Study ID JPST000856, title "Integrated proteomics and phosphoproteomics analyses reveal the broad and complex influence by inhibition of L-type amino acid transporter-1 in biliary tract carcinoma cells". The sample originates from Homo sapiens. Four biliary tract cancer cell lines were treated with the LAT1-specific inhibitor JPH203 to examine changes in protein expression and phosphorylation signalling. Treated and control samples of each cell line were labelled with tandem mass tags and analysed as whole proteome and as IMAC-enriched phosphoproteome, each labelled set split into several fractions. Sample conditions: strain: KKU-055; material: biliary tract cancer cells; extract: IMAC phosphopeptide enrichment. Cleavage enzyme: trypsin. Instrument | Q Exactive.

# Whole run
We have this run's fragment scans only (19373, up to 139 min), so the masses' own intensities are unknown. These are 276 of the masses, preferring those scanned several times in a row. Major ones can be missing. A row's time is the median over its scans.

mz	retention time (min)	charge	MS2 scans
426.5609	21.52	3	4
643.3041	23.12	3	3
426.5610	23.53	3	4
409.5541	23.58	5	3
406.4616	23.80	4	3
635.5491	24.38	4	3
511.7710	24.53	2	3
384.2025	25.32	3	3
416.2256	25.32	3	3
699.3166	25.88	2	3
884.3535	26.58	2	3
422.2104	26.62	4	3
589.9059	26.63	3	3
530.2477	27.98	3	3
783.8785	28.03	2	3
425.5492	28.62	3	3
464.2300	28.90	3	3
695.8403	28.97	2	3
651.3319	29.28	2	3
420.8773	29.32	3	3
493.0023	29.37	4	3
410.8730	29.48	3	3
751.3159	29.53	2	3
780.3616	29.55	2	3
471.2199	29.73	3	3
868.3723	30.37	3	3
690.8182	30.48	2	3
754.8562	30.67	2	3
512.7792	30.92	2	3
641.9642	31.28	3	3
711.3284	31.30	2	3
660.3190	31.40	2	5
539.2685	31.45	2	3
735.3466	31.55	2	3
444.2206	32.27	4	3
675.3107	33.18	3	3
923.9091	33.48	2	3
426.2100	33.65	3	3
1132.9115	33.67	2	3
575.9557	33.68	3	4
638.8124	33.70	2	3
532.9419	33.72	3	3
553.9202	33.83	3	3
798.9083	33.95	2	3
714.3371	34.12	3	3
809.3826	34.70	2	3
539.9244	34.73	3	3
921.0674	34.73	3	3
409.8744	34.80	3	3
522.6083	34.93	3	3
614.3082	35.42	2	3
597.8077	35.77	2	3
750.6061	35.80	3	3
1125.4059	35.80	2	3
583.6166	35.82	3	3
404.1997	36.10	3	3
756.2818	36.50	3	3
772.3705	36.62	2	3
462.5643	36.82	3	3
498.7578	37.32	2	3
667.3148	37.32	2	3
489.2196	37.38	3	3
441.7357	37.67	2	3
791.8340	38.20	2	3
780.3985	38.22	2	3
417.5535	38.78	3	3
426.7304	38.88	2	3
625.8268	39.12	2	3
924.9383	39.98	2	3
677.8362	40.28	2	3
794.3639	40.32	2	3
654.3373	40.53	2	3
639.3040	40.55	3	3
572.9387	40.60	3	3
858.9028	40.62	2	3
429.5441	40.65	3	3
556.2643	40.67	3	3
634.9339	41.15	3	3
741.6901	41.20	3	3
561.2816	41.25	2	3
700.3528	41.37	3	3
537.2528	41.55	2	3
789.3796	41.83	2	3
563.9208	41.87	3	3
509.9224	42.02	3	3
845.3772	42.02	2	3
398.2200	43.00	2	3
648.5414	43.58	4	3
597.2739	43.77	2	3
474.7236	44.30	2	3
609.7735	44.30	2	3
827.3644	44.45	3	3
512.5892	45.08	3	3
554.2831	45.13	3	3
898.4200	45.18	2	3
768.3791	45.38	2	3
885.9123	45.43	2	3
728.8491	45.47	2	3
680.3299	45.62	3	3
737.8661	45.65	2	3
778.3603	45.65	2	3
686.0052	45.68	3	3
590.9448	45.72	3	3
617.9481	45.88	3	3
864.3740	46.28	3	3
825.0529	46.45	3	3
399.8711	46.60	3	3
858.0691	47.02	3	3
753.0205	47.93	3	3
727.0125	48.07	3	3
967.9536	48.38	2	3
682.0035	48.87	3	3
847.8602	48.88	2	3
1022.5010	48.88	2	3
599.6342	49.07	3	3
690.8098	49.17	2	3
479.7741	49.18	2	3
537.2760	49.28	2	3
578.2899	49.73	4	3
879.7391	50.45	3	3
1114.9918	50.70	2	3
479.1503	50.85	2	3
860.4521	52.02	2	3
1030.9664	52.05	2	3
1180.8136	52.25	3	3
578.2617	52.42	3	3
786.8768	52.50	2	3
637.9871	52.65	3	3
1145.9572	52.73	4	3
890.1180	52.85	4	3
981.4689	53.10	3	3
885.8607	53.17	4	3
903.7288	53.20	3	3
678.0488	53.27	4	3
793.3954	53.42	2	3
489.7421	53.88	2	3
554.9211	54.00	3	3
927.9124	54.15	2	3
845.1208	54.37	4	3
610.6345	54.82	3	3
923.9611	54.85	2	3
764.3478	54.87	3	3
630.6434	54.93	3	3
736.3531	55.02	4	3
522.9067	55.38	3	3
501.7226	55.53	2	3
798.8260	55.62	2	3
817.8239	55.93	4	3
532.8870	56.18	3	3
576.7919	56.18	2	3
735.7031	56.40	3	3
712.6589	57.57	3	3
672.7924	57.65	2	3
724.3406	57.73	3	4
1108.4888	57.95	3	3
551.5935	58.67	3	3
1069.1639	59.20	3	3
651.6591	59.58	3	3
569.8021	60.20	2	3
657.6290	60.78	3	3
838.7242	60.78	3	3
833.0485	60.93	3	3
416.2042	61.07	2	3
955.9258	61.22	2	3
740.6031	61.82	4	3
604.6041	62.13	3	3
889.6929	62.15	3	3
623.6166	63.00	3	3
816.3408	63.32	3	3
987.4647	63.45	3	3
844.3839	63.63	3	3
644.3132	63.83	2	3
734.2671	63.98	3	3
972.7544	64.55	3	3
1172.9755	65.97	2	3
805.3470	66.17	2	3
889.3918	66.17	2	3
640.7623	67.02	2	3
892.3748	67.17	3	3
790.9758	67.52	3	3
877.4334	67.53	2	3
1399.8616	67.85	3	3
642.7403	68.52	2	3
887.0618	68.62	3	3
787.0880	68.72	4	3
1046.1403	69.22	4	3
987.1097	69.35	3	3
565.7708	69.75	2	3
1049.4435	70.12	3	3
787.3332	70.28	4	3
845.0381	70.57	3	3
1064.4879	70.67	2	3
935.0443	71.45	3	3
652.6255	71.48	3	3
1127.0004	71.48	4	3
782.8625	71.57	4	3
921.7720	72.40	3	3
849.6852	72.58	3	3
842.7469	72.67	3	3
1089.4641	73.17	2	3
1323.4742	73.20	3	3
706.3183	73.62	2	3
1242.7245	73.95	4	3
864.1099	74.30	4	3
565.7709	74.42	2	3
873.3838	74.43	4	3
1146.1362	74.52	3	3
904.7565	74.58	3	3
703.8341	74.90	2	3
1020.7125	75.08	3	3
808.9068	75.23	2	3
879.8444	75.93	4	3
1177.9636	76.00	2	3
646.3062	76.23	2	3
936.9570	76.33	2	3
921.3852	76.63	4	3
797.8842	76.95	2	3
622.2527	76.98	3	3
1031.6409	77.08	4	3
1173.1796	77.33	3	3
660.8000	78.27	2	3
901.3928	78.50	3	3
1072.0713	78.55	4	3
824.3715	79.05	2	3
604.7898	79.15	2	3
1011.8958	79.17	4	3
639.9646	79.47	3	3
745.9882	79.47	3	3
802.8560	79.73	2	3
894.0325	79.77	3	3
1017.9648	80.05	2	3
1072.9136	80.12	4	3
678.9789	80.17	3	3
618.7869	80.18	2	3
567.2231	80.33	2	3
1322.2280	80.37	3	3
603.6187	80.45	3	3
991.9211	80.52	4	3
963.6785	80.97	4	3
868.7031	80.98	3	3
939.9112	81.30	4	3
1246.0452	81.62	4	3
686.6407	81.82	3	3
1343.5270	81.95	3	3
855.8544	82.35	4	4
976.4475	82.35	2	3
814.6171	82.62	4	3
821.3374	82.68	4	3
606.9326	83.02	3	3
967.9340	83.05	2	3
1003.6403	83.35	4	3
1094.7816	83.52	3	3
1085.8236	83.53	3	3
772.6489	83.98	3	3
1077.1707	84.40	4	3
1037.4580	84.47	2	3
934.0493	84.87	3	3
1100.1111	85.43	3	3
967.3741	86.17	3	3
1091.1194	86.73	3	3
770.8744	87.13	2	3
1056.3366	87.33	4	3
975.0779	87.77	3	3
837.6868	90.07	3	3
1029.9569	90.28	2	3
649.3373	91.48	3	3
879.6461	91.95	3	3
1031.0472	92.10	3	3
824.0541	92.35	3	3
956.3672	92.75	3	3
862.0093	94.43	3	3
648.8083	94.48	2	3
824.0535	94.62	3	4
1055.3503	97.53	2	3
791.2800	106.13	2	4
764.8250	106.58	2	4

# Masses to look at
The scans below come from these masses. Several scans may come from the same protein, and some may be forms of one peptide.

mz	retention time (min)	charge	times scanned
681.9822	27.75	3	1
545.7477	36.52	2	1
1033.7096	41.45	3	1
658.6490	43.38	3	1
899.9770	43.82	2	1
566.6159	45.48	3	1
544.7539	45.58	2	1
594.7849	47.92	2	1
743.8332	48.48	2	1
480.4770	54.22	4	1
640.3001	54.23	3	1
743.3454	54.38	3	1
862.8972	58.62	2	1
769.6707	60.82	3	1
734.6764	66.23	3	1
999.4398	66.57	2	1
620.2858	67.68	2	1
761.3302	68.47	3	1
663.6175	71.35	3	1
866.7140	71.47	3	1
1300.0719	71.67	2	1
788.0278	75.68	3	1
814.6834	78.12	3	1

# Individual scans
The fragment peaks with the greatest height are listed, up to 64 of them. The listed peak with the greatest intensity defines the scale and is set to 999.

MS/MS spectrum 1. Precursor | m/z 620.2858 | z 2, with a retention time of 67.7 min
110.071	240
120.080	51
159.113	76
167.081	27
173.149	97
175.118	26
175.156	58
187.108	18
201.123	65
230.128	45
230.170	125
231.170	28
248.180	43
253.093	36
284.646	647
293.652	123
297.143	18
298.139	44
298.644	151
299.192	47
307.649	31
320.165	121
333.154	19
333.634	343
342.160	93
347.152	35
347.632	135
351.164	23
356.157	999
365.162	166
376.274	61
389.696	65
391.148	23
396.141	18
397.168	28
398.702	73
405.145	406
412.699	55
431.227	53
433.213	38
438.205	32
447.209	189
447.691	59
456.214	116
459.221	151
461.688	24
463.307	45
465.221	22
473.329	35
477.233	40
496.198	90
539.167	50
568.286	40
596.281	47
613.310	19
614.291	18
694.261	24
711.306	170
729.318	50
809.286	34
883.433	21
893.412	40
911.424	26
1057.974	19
Top candidate: [TMT6plex]-S[Phospho]C[Carbamidomethyl]HDLSVL
Match probability: 99%
Not ruled out: none
Explained peaks: 356.157 [b4-H3PO4²⁺]; 405.145 [b4²⁺]; 110.071 [immonium H]; 711.306 [b4-H3PO4]; 459.221 [b2-H3PO4]; 230.170 [tag ion]; 456.214 [b6-H3PO4²⁺]; 496.198 [b6-H2O²⁺]; 159.113 [SV-CO internal]; 201.123 [LS internal]; 412.699 [b5-H3PO4²⁺]; 596.281 [b3-H3PO4]; 253.093 [HD internal]; 809.286 [b4]; 397.168 [b1]; 231.170 [y2]; 911.424 [b6-H3PO4]; 461.688 [b5²⁺]; 694.261 [b3]; 396.141 [b4-H2O²⁺]; 187.108 [SV internal]

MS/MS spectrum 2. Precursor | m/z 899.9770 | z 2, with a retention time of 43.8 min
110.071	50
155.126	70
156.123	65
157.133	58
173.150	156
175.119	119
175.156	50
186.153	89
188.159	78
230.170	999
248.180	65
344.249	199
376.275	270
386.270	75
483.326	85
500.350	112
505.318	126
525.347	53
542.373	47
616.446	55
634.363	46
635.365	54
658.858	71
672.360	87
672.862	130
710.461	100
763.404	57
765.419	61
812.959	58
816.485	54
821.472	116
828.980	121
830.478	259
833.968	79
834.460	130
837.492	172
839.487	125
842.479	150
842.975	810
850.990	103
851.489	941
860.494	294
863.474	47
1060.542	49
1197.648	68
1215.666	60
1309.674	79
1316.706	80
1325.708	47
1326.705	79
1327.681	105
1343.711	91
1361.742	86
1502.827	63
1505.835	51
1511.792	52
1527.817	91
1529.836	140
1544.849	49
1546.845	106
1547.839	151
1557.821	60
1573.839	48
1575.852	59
Top candidate: [TMT6plex]-RRVS[Phospho]EVEEEK[TMT6plex]
Match probability: 90%
Not ruled out: none
Explained peaks: 230.170 [tag ion]; 376.275 [y1]; 505.318 [y2]; 850.990 [parent-H3PO4²⁺]; 710.461 [b4-H3PO4]; 386.270 [b1]; 763.404 [y4]; 525.347 [b2-NH3]; 1060.542 [y7-H3PO4]; 542.373 [b2]; 1325.708 [b9-H3PO4]; 634.363 [y3]

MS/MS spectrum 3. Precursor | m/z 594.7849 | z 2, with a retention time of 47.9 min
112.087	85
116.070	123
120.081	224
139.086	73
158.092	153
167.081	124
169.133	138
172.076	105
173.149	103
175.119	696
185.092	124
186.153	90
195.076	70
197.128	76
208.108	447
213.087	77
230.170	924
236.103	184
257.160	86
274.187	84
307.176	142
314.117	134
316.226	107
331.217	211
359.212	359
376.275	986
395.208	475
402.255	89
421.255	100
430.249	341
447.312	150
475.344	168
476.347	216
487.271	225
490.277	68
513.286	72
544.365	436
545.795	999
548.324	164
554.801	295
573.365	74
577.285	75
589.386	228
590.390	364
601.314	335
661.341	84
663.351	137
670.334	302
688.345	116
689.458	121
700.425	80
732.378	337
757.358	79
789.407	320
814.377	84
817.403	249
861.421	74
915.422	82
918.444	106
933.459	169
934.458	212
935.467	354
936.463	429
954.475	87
Top candidate: [TMT6plex]-EAGNS[Phospho]FVR
Match probability: 99%
Not ruled out: none
Explained peaks: 545.795 [parent-H3PO4²⁺]; 230.170 [tag ion]; 175.119 [y1]; 359.212 [b1]; 430.249 [b2]; 732.378 [y7-H3PO4]; 601.314 [b4]; 670.334 [b5-H3PO4]; 817.403 [b6-H3PO4]; 487.271 [b3]; 120.081 [immonium F]; 331.217 [a1]; 158.092 [y1-NH3]; 421.255 [y3]; 402.255 [a2]; 257.160 [y2-NH3]; 112.087 [immonium R-NH3]; 661.341 [y6-H3PO4]; 274.187 [y2]; 490.277 [y4-H3PO4]

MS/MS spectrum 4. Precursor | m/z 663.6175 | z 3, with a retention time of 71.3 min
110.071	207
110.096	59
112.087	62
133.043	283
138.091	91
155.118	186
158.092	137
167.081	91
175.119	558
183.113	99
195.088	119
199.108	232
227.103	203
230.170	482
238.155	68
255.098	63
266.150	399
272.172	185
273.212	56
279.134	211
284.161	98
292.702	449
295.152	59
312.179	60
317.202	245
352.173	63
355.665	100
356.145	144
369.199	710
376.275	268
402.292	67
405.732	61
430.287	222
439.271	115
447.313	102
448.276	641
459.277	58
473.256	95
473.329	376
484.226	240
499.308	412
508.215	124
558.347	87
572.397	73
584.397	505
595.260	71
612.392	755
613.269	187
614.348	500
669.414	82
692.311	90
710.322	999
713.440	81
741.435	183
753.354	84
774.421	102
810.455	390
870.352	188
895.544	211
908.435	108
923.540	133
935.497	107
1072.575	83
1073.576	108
Top candidate: [TMT6plex]-SLS[Phospho]IES[Phospho]LC[Carbamidomethyl]PEDGHR
Match probability: 99%
Not ruled out: none
Explained peaks: 710.322 [y6]; 612.392 [b4-H3PO4]; 369.199 [y3]; 175.119 [y1]; 230.170 [tag ion]; 499.308 [b3-H3PO4]; 133.043 [immonium C(cam)]; 317.202 [b1]; 484.226 [y4]; 199.108 [PE-CO internal]; 430.287 [b2]; 110.071 [immonium H]; 227.103 [PE internal]; 870.352 [y7]; 613.269 [y5]; 741.435 [b5-H3PO4]; 158.092 [y1-NH3]; 195.088 [GH internal]; 908.435 [b6-H3PO4]; 355.665 [y6²⁺]; 692.311 [y6-H2O]; 595.260 [y5-H2O]; 402.292 [a2]; 352.173 [y3-NH3]; 112.087 [immonium R-NH3]; 312.179 [y2]; 295.152 [y2-NH3]

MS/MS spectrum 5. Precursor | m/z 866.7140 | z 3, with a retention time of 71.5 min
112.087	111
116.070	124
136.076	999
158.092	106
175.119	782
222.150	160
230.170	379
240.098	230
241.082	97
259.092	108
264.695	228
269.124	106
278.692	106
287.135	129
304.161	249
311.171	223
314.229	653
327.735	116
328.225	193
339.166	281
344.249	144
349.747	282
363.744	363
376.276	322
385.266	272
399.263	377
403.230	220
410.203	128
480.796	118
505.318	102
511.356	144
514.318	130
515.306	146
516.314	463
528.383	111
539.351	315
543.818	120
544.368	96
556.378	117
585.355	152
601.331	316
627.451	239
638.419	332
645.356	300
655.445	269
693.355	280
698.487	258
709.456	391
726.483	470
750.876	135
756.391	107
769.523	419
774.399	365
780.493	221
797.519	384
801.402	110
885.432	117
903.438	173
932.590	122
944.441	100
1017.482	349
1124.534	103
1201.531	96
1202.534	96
Top candidate: [TMT6plex]-RGLVAAYS[Phospho]GDS[Phospho]DNEEELVER
Match probability: 99%
Not ruled out: none
Explained peaks: 136.076 [immonium Y]; 175.119 [y1]; 726.483 [b5]; 516.314 [y4]; 769.523 [a6]; 709.456 [b5-NH3]; 797.519 [b6]; 230.170 [tag ion]; 399.263 [b6²⁺]; 774.399 [y6]; 363.744 [b5²⁺]; 1017.482 [y8]; 638.419 [b4-NH3]; 601.331 [b10-H3PO4²⁺]; 539.351 [b3-NH3]; 645.356 [y5]; 655.445 [b4]; 698.487 [a5]; 304.161 [y2]; 627.451 [a4]; 780.493 [b6-NH3]; 403.230 [y3]; 328.225 [b4²⁺]; 903.438 [y7]; 222.150 [b2²⁺]; 515.306 [b8-H3PO4²⁺]; 287.135 [y2-NH3]; 543.818 [b9-H3PO4²⁺]; 480.796 [b7²⁺]; 885.432 [y7-H2O]; 556.378 [b3]; 112.087 [immonium R-NH3]; 528.383 [a3]; 259.092 [EE internal]; 756.391 [y6-H2O]; 278.692 [b3²⁺]; 158.092 [y1-NH3]; 241.082 [EE-H2O internal]; 1202.534 [y10-H3PO4 iso1]; 1201.531 [y10-H3PO4]

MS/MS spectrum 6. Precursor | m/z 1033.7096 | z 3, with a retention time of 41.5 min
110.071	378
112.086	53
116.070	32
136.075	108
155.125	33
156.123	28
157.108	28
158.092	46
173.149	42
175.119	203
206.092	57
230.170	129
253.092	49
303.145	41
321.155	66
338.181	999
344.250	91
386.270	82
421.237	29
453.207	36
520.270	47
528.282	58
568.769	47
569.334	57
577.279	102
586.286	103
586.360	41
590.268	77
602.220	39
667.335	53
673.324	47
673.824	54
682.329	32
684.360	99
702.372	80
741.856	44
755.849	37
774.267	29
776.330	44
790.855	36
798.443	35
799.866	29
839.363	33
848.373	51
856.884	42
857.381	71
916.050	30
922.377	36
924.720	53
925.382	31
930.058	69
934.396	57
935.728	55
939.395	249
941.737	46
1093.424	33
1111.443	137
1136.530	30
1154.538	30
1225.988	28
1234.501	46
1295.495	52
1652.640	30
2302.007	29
Top candidate: [TMT6plex]-RNSDRS[Phospho]EDGY[Phospho]HS[Phospho]DGDYGEHDYR
Match probability: 65%
Not ruled out: [TMT6plex]-RNS[Phospho]DRSEDGY[Phospho]HS[Phospho]DGDYGEHDYR, probability 25%; [TMT6plex]-RNS[Phospho]DRS[Phospho]EDGYHS[Phospho]DGDYGEHDYR, probability 5%
Same sequence; the site is what is uncertain.
Explained peaks for the leading candidate: 338.181 [y2]; 110.071 [immonium H]; 939.395 [y7]; 175.119 [y1]; 1111.443 [y9]; 230.170 [tag ion]; 136.075 [immonium Y]; 586.286 [b8-H3PO4²⁺]; 684.360 [b4-H2O]; 386.270 [b1]; 702.372 [b4]; 590.268 [y4]; 321.155 [y2-NH3]; 569.334 [b3-H2O]; 112.086 [immonium R-NH3]; 1295.495 [y11-H3PO4]; 253.092 [HD internal]; 158.092 [y1-NH3]; 776.330 [y6]; 453.207 [y3]; 1093.424 [y9-H2O]; 157.108 [y1-H2O]

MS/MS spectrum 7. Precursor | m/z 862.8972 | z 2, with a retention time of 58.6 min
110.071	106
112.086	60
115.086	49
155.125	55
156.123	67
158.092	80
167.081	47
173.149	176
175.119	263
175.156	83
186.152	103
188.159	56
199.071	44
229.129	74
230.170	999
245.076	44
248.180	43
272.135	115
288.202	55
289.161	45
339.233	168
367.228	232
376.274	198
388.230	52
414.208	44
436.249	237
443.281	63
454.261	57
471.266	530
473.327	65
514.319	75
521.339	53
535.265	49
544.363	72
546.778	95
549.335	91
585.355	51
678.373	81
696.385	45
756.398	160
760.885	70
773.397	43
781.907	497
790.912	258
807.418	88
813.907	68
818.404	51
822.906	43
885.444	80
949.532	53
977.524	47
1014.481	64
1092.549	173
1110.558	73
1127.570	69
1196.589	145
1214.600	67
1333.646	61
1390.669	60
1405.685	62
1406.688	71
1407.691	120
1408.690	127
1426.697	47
Top candidate: [TMT6plex]-HS[Phospho]LEEGLDM[Oxidation]VNR
Match probability: 99%
Not ruled out: none
Explained peaks: 230.170 [tag ion]; 471.266 [y4-CH4SO]; 175.119 [y1]; 436.249 [b2-H3PO4]; 367.228 [b1]; 1092.549 [b8-H3PO4]; 339.233 [a1]; 756.398 [y7-CH4SO]; 272.135 [y2-NH3]; 110.071 [immonium H]; 546.778 [b8-H3PO4²⁺]; 549.335 [b3-H3PO4]; 807.418 [b5-H3PO4]; 678.373 [b4-H3PO4]; 158.092 [y1-NH3]; 885.444 [y8-CH4SO]; 1127.570 [y10-CH4SO]; 813.907 [parent-H3PO4²⁺]; 1014.481 [y9-CH4SO]; 112.086 [immonium R-NH3]; 388.230 [y3]; 535.265 [y4]; 977.524 [b7-H3PO4]; 289.161 [y2]

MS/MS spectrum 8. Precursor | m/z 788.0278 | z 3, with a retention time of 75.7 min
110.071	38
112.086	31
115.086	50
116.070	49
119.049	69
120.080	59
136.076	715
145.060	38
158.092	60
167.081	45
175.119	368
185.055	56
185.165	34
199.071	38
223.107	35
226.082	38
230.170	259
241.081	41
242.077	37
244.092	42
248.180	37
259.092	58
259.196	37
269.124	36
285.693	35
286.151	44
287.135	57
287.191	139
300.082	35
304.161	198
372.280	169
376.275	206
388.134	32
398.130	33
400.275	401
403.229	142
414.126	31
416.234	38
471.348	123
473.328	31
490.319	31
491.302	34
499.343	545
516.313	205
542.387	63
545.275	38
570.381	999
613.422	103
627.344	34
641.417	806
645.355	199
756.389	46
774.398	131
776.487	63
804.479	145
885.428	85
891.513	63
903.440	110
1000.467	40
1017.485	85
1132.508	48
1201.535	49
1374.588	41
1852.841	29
Compared with scan 5, the neutral mass is about 236.06 Da lighter. Shared peaks include that scan's y1, y2, y3, y4, y5, y6, y7 and y8.
Top candidate: [TMT6plex]-GLVAAYSGDS[Phospho]DNEEELVER
Match probability: 98%
Not ruled out: none
Explained peaks: 570.381 [b4]; 641.417 [b5]; 136.076 [immonium Y]; 499.343 [b3]; 400.275 [b2]; 175.119 [y1]; 230.170 [tag ion]; 516.313 [y4]; 645.355 [y5]; 304.161 [y2]; 372.280 [a2]; 804.479 [b6]; 403.229 [y3]; 287.191 [b1]; 774.398 [y6]; 471.348 [a3]; 903.440 [y7]; 613.422 [a5]; 885.428 [y7-H2O]; 1017.485 [y8]; 776.487 [a6]; 891.513 [b7]; 542.387 [a4]; 158.092 [y1-NH3]; 259.092 [EE internal]; 287.135 [y2-NH3]; 1201.535 [y10-H3PO4]; 1132.508 [y9]; 756.389 [y6-H2O]; 286.151 [y2-H2O]; 244.092 [NE internal]; 241.081 [EE-H2O internal]; 226.082 [NE-H2O internal]; 145.060 [SG internal]; 259.196 [a1]; 627.344 [y5-H2O]; 388.134 [EEE internal]; 112.086 [immonium R-NH3]

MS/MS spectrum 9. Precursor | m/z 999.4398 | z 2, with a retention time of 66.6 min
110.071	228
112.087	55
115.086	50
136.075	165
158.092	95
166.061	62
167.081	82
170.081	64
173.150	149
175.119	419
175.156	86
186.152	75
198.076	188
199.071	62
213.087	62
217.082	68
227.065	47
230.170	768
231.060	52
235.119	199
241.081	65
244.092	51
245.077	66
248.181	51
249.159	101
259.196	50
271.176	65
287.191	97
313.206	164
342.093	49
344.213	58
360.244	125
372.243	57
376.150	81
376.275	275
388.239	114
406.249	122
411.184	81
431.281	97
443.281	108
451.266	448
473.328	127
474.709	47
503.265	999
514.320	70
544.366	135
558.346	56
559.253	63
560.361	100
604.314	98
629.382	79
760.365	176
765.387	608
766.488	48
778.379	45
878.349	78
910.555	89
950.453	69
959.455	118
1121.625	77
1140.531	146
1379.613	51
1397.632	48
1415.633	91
Top candidate: [TMT6plex]-GTDIMYT[Phospho]GTLDC[Carbamidomethyl]WR
Match probability: 60%
Not ruled out: [TMT6plex]-GTDIMYTGT[Phospho]LDC[Carbamidomethyl]WR, probability 20%; [TMT6plex]-GTDIMY[Phospho]TGTLDC[Carbamidomethyl]WR, probability 10%
Same sequence; the site is what is uncertain.
Explained peaks for the leading candidate: 503.265 [b3]; 230.170 [tag ion]; 175.119 [y1]; 136.075 [immonium Y]; 360.244 [a2]; 388.239 [b2]; 287.191 [b1]; 158.092 [y1-NH3]; 950.453 [parent-H3PO4²⁺]; 112.087 [immonium R-NH3]; 259.196 [a1]; 1397.632 [y11-H3PO4]

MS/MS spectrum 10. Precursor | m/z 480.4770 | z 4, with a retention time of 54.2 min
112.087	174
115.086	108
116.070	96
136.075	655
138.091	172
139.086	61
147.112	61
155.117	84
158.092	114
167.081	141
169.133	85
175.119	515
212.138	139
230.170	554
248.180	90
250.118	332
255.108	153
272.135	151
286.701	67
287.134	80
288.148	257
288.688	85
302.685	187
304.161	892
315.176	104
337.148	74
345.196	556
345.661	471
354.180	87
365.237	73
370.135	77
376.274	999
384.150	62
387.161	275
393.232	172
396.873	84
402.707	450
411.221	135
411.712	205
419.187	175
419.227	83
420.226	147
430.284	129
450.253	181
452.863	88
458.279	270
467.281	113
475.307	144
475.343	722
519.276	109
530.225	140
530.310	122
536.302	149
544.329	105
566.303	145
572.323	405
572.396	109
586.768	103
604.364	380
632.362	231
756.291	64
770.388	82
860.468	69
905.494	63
Top candidate: [TMT6plex]-YGS[Phospho]IIDRDDRDER
Match probability: 99%
Not ruled out: none
Explained peaks: 304.161 [y2]; 136.075 [immonium Y]; 230.170 [tag ion]; 175.119 [y1]; 345.661 [y5²⁺]; 387.161 [DRD internal]; 288.148 [y4²⁺]; 632.362 [b4-H3PO4]; 450.253 [b2]; 419.187 [y3]; 112.087 [immonium R-NH3]; 393.232 [b1]; 566.303 [b8-H3PO4²⁺]; 530.225 [y8-NH3²⁺]; 158.092 [y1-NH3]; 519.276 [b3-H3PO4]; 586.768 [y9-NH3²⁺]; 287.134 [y2-NH3]; 337.148 [y5-NH3²⁺]; 365.237 [a1]; 860.468 [b6-H3PO4]

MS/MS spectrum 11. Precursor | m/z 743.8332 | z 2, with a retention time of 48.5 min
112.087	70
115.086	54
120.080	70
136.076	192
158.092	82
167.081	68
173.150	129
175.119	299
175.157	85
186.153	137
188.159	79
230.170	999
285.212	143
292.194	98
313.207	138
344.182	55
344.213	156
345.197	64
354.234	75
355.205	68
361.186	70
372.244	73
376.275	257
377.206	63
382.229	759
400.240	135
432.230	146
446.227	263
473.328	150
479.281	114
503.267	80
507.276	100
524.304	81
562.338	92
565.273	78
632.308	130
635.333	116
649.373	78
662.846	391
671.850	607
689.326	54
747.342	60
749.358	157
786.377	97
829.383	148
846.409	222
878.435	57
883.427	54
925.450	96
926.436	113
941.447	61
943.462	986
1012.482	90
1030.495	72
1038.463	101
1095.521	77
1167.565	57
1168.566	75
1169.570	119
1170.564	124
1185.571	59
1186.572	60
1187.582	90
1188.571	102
Top candidate: [TMT6plex]-M[Oxidation]S[Phospho]PPPSGFGER
Match probability: 99%
Not ruled out: none
Explained peaks: 230.170 [tag ion]; 943.462 [y9]; 175.119 [y1]; 446.227 [b2-H3PO4]; 846.409 [y8]; 749.358 [y7]; 829.383 [y8-NH3]; 926.436 [y9-NH3]; 925.450 [y9-H2O]; 1012.482 [y10-H3PO4]; 158.092 [y1-NH3]; 565.273 [y5]; 120.080 [immonium F]; 112.087 [immonium R-NH3]; 361.186 [y3]; 377.206 [b1]

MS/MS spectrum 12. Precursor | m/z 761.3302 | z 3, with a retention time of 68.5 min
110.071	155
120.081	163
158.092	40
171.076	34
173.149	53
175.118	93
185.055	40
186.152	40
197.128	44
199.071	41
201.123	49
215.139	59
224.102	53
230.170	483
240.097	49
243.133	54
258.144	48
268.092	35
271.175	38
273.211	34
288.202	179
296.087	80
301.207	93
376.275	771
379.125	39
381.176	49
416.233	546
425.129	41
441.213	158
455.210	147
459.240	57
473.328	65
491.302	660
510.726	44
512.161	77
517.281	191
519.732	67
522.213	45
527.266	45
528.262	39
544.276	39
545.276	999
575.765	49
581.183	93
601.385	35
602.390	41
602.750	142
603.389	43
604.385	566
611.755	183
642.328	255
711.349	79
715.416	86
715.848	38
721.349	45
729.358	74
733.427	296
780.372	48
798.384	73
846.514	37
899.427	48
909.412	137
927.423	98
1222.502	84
Top candidate: [TMT6plex]-ADEPSS[Phospho]EES[Phospho]DLEIDK[TMT6plex]
Match probability: 95%
Not ruled out: [TMT6plex]-ADEPS[Phospho]SEES[Phospho]DLEIDK[TMT6plex], probability 5%
Same sequence; the site is what is uncertain.
Explained peaks for the leading candidate: 545.276 [b3]; 376.275 [y1]; 491.302 [y2]; 604.385 [y3]; 416.233 [b2]; 230.170 [tag ion]; 733.427 [y4]; 642.328 [b4]; 517.281 [a3]; 927.423 [b7-H3PO4]; 301.207 [b1]; 715.416 [y4-H2O]; 711.349 [b5-H2O]; 729.358 [b5]; 798.384 [b6-H3PO4]; 215.139 [LE-CO internal]; 243.133 [LE internal]; 527.266 [b3-H2O]; 846.514 [y5]; 273.211 [a1]

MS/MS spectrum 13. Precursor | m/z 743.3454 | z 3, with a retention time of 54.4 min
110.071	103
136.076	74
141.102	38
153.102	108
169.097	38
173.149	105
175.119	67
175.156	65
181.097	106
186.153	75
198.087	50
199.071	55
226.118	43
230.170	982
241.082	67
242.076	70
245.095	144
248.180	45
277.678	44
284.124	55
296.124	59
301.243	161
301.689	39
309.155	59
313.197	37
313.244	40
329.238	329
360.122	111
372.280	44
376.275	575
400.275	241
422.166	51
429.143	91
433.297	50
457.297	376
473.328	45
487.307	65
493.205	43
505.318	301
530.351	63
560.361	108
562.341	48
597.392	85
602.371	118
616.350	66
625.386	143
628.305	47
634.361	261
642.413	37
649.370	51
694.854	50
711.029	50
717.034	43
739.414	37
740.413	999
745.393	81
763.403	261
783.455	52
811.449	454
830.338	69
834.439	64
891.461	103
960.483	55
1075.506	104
Top candidate: [TMT6plex]-VAGPADAPM[Oxidation]DS[Phospho]GAEEEK[TMT6plex]
Match probability: 99%
Not ruled out: none
Explained peaks: 740.413 [b6]; 230.170 [tag ion]; 376.275 [y1]; 811.449 [b7]; 457.297 [b3]; 329.238 [b1]; 505.318 [y2]; 763.403 [y4]; 634.361 [y3]; 400.275 [b2]; 301.243 [a1]; 245.095 [PM[Oxidation] internal]; 625.386 [b5]; 360.122 [PM[Oxidation]D internal]; 1075.506 [y8-H3PO4]; 891.461 [y6]; 597.392 [a5]; 745.393 [y4-H2O]; 616.350 [y3-H2O]; 487.307 [y2-H2O]; 834.439 [y5]; 284.124 [PAD internal]; 960.483 [y7-H3PO4]; 783.455 [a7]; 372.280 [a2]; 226.118 [AGP internal]; 141.102 [PA-CO internal]; 169.097 [PA internal]

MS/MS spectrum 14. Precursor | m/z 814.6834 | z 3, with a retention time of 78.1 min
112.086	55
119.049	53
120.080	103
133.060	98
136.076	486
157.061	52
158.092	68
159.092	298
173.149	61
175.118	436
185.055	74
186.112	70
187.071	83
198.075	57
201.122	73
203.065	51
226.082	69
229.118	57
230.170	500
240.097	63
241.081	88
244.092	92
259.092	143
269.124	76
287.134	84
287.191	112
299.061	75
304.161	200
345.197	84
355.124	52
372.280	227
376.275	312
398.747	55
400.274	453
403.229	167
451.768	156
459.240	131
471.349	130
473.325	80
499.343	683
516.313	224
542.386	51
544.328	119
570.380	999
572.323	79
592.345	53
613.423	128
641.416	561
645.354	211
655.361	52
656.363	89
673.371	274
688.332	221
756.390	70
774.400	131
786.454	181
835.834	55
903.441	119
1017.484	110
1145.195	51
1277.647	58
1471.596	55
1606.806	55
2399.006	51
Top candidate: [TMT6plex]-GLVAAYS[Phospho]GDS[Phospho]DNEEELVER
Match probability: 45%
Not ruled out: [TMT6plex]-GLVAAY[Phospho]S[Phospho]GDSDNEEELVER, probability 30%; [TMT6plex]-GLVAAY[Phospho]SGDS[Phospho]DNEEELVER, probability 25%
Same sequence; the site is what is uncertain.
Explained peaks for the leading candidate: 570.380 [b4]; 499.343 [b3]; 641.416 [b5]; 230.170 [tag ion]; 136.076 [immonium Y]; 400.274 [b2]; 175.118 [y1]; 372.280 [a2]; 516.313 [y4]; 645.354 [y5]; 304.161 [y2]; 403.229 [y3]; 259.092 [EE internal]; 774.400 [y6]; 471.349 [a3]; 613.423 [a5]; 903.441 [y7]; 287.191 [b1]; 1017.484 [y8]; 244.092 [NE internal]; 241.081 [EE-H2O internal]; 287.134 [y2-NH3]; 201.122 [VE-CO internal]; 756.390 [y6-H2O]; 226.082 [NE-H2O internal]; 158.092 [y1-NH3]; 229.118 [VE internal]; 112.086 [immonium R-NH3]; 542.386 [a4]

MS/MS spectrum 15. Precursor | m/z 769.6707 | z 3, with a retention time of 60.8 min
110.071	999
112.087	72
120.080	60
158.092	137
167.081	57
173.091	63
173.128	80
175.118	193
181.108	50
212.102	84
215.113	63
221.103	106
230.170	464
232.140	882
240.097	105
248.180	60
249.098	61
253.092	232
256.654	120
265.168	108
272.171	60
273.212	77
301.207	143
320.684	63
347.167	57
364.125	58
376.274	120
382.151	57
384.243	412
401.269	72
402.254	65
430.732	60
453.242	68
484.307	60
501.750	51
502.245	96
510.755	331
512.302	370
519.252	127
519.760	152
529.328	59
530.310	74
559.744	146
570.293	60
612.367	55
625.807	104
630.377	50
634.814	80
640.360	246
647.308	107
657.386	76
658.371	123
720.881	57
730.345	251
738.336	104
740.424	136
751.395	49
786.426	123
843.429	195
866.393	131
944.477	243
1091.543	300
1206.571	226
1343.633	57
Top candidate: [TMT6plex]-AT[Phospho]QQQHDFTLT[Phospho]QTADGR
Match probability: 99%
Not ruled out: none
Explained peaks: 110.071 [immonium H]; 232.140 [y2]; 230.170 [tag ion]; 384.243 [b2-H3PO4]; 512.302 [b3-H3PO4]; 510.755 [b7-H3PO4²⁺]; 1091.543 [y10-H3PO4]; 730.345 [y7-H3PO4]; 640.360 [b4-H3PO4]; 944.477 [y9-H3PO4]; 253.092 [HD internal]; 1206.571 [y11-H3PO4]; 843.429 [y8-H3PO4]; 175.118 [y1]; 559.744 [b7²⁺]; 301.207 [b1]; 158.092 [y1-NH3]; 866.393 [b5]; 519.252 [y5]; 647.308 [y6]; 738.336 [b4]; 634.814 [b9-H3PO4²⁺]; 273.212 [a1]; 112.087 [immonium R-NH3]; 453.242 [b6-H3PO4²⁺]; 173.091 [TA internal]; 215.113 [y2-NH3]; 120.080 [immonium F]; 347.167 [y3]; 1343.633 [y12-H3PO4]

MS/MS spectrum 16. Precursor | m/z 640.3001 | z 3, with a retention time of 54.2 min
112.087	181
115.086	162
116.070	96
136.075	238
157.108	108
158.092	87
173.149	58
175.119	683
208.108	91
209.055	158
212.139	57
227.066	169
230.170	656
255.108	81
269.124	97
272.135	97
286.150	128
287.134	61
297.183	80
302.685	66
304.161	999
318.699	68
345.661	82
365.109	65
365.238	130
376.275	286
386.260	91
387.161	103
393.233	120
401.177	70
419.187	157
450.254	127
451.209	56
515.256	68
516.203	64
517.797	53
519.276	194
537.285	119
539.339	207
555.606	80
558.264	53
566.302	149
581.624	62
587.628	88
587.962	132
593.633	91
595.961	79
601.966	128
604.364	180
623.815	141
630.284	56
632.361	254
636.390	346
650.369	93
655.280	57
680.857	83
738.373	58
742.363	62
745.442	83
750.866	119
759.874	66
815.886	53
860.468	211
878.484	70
The same neutral mass as scan 10, in a different charge state and at about the same time. The peaks in common include scan 10's b1, b2, y1, y2, y3 and y5²⁺.
Top candidate: [TMT6plex]-YGS[Phospho]IIDRDDRDER
Match probability: 99%
Not ruled out: none
Explained peaks: 304.161 [y2]; 175.119 [y1]; 230.170 [tag ion]; 632.361 [b4-H3PO4]; 136.075 [immonium Y]; 860.468 [b6-H3PO4]; 519.276 [b3-H3PO4]; 112.087 [immonium R-NH3]; 419.187 [y3]; 566.302 [b8-H3PO4²⁺]; 623.815 [b9-H3PO4²⁺]; 365.238 [a1]; 286.150 [y2-H2O]; 450.254 [b2]; 393.233 [b1]; 157.108 [y1-H2O]; 387.161 [DRD internal]; 272.135 [DR internal]; 158.092 [y1-NH3]; 745.442 [b5-H3PO4]; 345.661 [y5²⁺]; 401.177 [y3-H2O]; 516.203 [DRDE internal]; 287.134 [y2-NH3]; 558.264 [y4-NH3]

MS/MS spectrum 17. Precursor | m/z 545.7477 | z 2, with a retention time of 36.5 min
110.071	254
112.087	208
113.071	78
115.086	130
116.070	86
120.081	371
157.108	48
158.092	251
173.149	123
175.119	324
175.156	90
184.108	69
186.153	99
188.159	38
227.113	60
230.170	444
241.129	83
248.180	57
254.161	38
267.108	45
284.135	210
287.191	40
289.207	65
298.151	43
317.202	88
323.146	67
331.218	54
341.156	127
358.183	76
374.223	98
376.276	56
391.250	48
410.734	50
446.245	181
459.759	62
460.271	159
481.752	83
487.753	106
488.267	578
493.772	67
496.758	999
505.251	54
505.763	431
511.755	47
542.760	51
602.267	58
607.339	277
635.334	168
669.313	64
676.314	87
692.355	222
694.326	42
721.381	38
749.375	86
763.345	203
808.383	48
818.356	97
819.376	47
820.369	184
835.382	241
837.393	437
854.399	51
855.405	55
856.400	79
Top candidate: [TMT6plex]-SGNFGGS[Phospho]R
Match probability: 99%
Not ruled out: none
Explained peaks: 496.758 [parent-H3PO4²⁺]; 488.267 [b3]; 230.170 [tag ion]; 120.081 [immonium F]; 175.119 [y1]; 607.339 [a4]; 158.092 [y1-NH3]; 692.355 [b5]; 112.087 [immonium R-NH3]; 635.334 [b4]; 460.271 [a3]; 374.223 [b2]; 317.202 [b1]; 676.314 [y7-H3PO4]; 749.375 [b6]; 358.183 [y4-H3PO4]; 289.207 [a1]; 505.251 [y5-H3PO4]; 157.108 [y1-H2O]; 721.381 [a6]

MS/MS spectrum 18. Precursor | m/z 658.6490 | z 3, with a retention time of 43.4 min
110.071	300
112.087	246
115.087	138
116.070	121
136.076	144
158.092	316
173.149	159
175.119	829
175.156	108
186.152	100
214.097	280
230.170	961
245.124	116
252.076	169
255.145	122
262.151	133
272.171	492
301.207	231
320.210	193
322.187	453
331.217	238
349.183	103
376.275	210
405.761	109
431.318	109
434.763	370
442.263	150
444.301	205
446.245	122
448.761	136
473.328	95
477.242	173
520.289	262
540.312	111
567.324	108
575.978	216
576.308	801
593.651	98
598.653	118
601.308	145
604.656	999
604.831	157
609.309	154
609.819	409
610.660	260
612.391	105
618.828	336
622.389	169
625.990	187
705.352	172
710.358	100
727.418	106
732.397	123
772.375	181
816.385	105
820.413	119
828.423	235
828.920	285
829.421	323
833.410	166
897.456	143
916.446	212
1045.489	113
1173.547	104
Top candidate: [TMT6plex]-ALS[Phospho]RQEM[Oxidation]QEVQSSR
Match probability: 99%
Not ruled out: none
Explained peaks: 230.170 [tag ion]; 175.119 [y1]; 576.308 [y5]; 158.092 [y1-NH3]; 112.087 [immonium R-NH3]; 301.207 [b1]; 916.446 [y8-CH4SO]; 320.210 [b4-H3PO4²⁺]; 625.990 [parent-H3PO4³⁺]; 477.242 [y4]; 705.352 [y6]; 833.410 [y7]; 448.761 [b6-H3PO4²⁺]; 262.151 [y2]; 245.124 [y2-NH3]; 1045.489 [y9-CH4SO]; 816.385 [y7-NH3]; 1173.547 [y10-CH4SO]; 349.183 [y3]

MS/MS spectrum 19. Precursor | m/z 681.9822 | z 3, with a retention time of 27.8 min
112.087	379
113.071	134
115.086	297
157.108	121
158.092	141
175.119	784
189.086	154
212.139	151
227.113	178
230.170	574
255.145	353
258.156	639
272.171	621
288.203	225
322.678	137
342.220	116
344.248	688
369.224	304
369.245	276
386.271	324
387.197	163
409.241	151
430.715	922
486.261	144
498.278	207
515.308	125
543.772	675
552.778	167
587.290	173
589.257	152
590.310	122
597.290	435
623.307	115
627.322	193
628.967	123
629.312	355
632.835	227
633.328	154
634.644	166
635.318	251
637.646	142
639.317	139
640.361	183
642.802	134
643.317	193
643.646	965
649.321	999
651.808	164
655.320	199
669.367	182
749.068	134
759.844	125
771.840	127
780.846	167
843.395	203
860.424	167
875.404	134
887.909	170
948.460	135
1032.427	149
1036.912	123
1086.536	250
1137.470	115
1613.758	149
Top candidate: [TMT6plex]-RPS[Phospho]STSGSDSEESRPR
Match probability: 20%
Not ruled out: [TMT6plex]-RPSS[Phospho]TSGSDSEESRPR, probability 20%; [TMT6plex]-RPSST[Phospho]SGSDSEESRPR, probability 20%; [TMT6plex]-RPSSTS[Phospho]GSDSEESRPR, probability 15%
Same sequence; the site is what is uncertain.
Explained peaks for the leading candidate: 649.321 [parent-H3PO4³⁺]; 430.715 [y7²⁺]; 175.119 [y1]; 543.772 [b9-H3PO4²⁺]; 258.156 [y4²⁺]; 272.171 [y2]; 230.170 [tag ion]; 112.087 [immonium R-NH3]; 255.145 [y2-NH3]; 386.271 [b1]; 1086.536 [b9-H3PO4]; 498.278 [y4-NH3]; 843.395 [y7-NH3]; 627.322 [y5-NH3]; 587.290 [b10-H3PO4²⁺]; 860.424 [y7]; 780.846 [y15-H3PO4²⁺]; 651.808 [b11-H3PO4²⁺]; 387.197 [y6²⁺]; 189.086 [ST internal]; 486.261 [b8-H3PO4²⁺]; 158.092 [y1-NH3]; 322.678 [y5²⁺]; 759.844 [b13-H3PO4²⁺]; 515.308 [y4]; 157.108 [y1-H2O]

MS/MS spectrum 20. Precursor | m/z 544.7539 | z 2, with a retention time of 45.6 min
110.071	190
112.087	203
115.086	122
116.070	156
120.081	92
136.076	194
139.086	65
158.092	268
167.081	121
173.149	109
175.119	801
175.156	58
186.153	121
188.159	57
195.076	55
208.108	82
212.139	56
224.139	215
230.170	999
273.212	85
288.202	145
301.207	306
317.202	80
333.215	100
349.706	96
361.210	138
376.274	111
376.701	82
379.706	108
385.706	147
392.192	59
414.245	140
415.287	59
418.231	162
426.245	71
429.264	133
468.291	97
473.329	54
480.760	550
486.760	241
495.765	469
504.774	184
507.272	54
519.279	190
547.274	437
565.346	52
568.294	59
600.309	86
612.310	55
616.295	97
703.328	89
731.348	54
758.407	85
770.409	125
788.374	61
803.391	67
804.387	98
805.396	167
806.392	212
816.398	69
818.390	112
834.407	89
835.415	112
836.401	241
Top candidate: [TMT6plex]-MGESS[Phospho]LR
Match probability: 60%
Not ruled out: [TMT6plex]-MGES[Phospho]SLR, probability 20%
Same sequence; the site is what is uncertain.
Explained peaks for the leading candidate: 230.170 [tag ion]; 175.119 [y1]; 495.765 [parent-H3PO4²⁺]; 547.274 [b3]; 158.092 [y1-NH3]; 112.087 [immonium R-NH3]; 519.279 [a3]; 418.231 [b2]; 288.202 [y2]; 361.210 [b1]; 333.215 [a1]; 616.295 [b4-H2O]; 703.328 [b5-H3PO4]

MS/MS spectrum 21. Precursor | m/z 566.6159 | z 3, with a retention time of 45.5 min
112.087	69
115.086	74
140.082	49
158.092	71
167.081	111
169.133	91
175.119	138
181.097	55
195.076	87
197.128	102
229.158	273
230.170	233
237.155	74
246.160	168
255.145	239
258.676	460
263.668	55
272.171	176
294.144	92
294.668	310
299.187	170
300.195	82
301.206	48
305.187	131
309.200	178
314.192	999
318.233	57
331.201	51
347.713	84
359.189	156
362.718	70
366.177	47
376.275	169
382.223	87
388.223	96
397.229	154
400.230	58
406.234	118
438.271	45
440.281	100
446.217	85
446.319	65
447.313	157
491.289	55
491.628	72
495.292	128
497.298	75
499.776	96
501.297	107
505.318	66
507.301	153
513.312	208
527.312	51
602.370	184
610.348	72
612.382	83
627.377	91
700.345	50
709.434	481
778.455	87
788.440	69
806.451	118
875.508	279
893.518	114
Top candidate: [TMT6plex]-ARST[Phospho]PS[Phospho]PVLQPR
Match probability: 80%
Not ruled out: [TMT6plex]-ARS[Phospho]TPS[Phospho]PVLQPR, probability 20%
Same sequence; the site is what is uncertain.
Explained peaks for the leading candidate: 314.192 [b4-H3PO4²⁺]; 709.434 [y6]; 875.508 [y8-H3PO4]; 229.158 [b2²⁺]; 255.145 [y2-NH3]; 230.170 [tag ion]; 513.312 [y4]; 272.171 [y2]; 175.119 [y1]; 197.128 [PV internal]; 440.281 [b2-NH3]; 169.133 [PV-CO internal]; 627.377 [b4-H3PO4]; 778.455 [y7-H3PO4]; 446.217 [b6-H3PO4²⁺]; 612.382 [y5]; 158.092 [y1-NH3]; 362.718 [b5-H3PO4²⁺]; 112.087 [immonium R-NH3]; 400.230 [y3]; 263.668 [b3-H2O²⁺]; 527.312 [b3-NH3]; 301.206 [b1]; 438.271 [PVLQ internal]

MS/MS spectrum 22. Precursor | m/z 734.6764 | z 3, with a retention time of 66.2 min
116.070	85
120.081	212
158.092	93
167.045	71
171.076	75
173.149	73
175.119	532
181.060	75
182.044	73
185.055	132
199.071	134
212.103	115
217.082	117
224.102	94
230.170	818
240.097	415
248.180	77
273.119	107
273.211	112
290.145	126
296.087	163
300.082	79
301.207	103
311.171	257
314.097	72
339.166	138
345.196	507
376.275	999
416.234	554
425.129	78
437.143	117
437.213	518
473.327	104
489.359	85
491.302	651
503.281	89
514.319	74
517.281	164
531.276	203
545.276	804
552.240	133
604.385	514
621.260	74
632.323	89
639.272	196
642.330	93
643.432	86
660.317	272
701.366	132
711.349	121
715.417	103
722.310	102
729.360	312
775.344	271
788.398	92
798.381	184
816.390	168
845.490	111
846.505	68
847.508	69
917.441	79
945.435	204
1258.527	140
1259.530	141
Compared with scan 12, the neutral mass is about 79.96 Da lighter. Shared peaks include that scan's b2, b3, b4, b5, y1, y2, y3 and y5.
Top candidate: [TMT6plex]-ADEPSSEES[Phospho]DLEIDK[TMT6plex]
Match probability: 99%
Not ruled out: none
Explained peaks: 376.275 [y1]; 230.170 [tag ion]; 545.276 [b3]; 491.302 [y2]; 416.234 [b2]; 604.385 [y3]; 729.360 [b5]; 945.435 [b7]; 798.381 [b6-H2O]; 816.390 [b6]; 517.281 [a3]; 1259.530 [b10-H3PO4 iso1]; 1258.527 [b10-H3PO4]; 199.071 [SE-H2O internal]; 701.366 [a5]; 711.349 [b5-H2O]; 217.082 [SE internal]; 273.211 [a1]; 715.417 [y4-H2O]; 301.207 [b1]; 642.330 [b4]; 788.398 [a6]; 917.441 [a7]; 847.508 [y5 iso1]; 846.505 [y5]

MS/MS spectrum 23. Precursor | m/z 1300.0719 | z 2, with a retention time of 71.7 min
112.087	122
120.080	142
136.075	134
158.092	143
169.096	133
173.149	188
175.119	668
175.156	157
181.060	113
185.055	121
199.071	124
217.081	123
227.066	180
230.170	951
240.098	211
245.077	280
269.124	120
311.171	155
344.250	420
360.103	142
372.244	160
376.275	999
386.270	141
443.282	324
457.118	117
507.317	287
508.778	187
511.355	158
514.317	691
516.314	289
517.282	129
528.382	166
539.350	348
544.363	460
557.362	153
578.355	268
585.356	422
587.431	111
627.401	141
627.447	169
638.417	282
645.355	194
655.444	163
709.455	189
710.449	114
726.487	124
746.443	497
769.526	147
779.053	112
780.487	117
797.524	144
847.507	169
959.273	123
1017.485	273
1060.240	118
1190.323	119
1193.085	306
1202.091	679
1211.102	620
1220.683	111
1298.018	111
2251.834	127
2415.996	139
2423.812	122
Top candidate: [TMT6plex]-RGLVAAYS[Phospho]GDS[Phospho]DNEEELVER selected as M+1
Match probability: 70%
Not ruled out: [TMT6plex]-RGLVAAY[Phospho]SGDS[Phospho]DNEEELVER selected as M+1, probability 15%
Same sequence; the site is what is uncertain.
Explained peaks for the leading candidate: 230.170 [tag ion]; 175.119 [y1]; 539.350 [b3-NH3]; 516.314 [y4]; 638.417 [b4-NH3]; 1017.485 [y8]; 645.355 [y5]; 709.455 [b5-NH3]; 627.447 [a4]; 528.382 [a3]; 655.444 [b4]; 769.526 [a6]; 797.524 [b6]; 158.092 [y1-NH3]; 386.270 [b1]; 136.075 [immonium Y]; 726.487 [b5]; 112.087 [immonium R-NH3]; 780.487 [b6-NH3]

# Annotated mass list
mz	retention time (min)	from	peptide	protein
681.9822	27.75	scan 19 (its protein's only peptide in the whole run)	[TMT6plex]-RPS[Phospho]STSGSDSEESRPR (only a guess)	TONSL, if the peptide is right (rests on one peptide)
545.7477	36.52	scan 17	[TMT6plex]-SGNFGGS[Phospho]R	HNRNPA2B1
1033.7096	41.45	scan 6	[TMT6plex]-RNSDRS[Phospho]EDGY[Phospho]HS[Phospho]DGDYGEHDYR (site uncertain)	RBM5
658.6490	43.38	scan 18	[TMT6plex]-ALS[Phospho]RQEM[Oxidation]QEVQSSR	HNRNPA2B1
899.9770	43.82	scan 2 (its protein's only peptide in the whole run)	[TMT6plex]-RRVS[Phospho]EVEEEK[TMT6plex]	SART1 (rests on one peptide)
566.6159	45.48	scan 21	[TMT6plex]-ARST[Phospho]PS[Phospho]PVLQPR (site uncertain)	DOT1L
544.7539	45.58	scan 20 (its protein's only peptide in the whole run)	[TMT6plex]-MGESS[Phospho]LR (uncertain)	SMARCA5 (or a close relative), if the peptide is right (rests on one peptide)
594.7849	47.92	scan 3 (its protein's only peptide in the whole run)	[TMT6plex]-EAGNS[Phospho]FVR	PLCD3 (rests on one peptide)
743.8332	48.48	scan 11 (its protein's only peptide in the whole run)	[TMT6plex]-M[Oxidation]S[Phospho]PPPSGFGER	RAVER1 (rests on one peptide)
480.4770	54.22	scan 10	[TMT6plex]-YGS[Phospho]IIDRDDRDER	RBM5
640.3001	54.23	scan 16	[TMT6plex]-YGS[Phospho]IIDRDDRDER	RBM5
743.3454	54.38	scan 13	[TMT6plex]-VAGPADAPM[Oxidation]DS[Phospho]GAEEEK[TMT6plex]	DOT1L
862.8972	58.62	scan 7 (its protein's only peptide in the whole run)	[TMT6plex]-HS[Phospho]LEEGLDM[Oxidation]VNR	PABIR2 (rests on one peptide)
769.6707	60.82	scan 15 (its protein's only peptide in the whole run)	[TMT6plex]-AT[Phospho]QQQHDFTLT[Phospho]QTADGR	PRKDC (rests on one peptide)
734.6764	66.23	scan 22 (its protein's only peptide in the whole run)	[TMT6plex]-ADEPSSEES[Phospho]DLEIDK[TMT6plex]	ST13 (or a close relative) (rests on one peptide)
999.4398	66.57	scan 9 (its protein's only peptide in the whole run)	[TMT6plex]-GTDIMYT[Phospho]GTLDC[Carbamidomethyl]WR (site uncertain)	SLC25A5 (rests on one peptide)
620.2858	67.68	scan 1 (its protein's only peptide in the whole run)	[TMT6plex]-S[Phospho]C[Carbamidomethyl]HDLSVL	REM2 (or a close relative) (rests on one peptide)
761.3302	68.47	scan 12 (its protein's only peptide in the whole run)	[TMT6plex]-ADEPSS[Phospho]EES[Phospho]DLEIDK[TMT6plex] (site uncertain)	ST13 (or a close relative) (rests on one peptide)
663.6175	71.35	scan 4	[TMT6plex]-SLS[Phospho]IES[Phospho]LC[Carbamidomethyl]PEDGHR	STARD8
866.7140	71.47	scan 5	[TMT6plex]-RGLVAAYS[Phospho]GDS[Phospho]DNEEELVER	RBM5
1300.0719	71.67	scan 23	[TMT6plex]-RGLVAAYS[Phospho]GDS[Phospho]DNEEELVER selected as M+1 (site uncertain)	RBM5
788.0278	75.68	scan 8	[TMT6plex]-GLVAAYSGDS[Phospho]DNEEELVER	RBM5
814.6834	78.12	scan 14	[TMT6plex]-GLVAAYS[Phospho]GDS[Phospho]DNEEELVER (site uncertain)	RBM5

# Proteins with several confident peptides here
- Scans 5, 6, 8, 10, 14, 16 and 23: 4 peptides of RNA-binding protein 5 (RBM5, P52756). These scans cover residues 16-28, 67-88 and 614-633 of its 815 residues.
- Scans 13 and 21: 2 peptides of Histone-lysine N-methyltransferase, H3 lysine-79 specific (DOT1L, Q8TEK3). These scans cover residues 364-380 and 897-908 of its 1537 residues.
- Scans 17 and 18: 2 peptides of Heterogeneous nuclear ribonucleoproteins A2/B1 (HNRNPA2B1, P22626). These scans cover residues 187-200 and 318-325 of its 353 residues.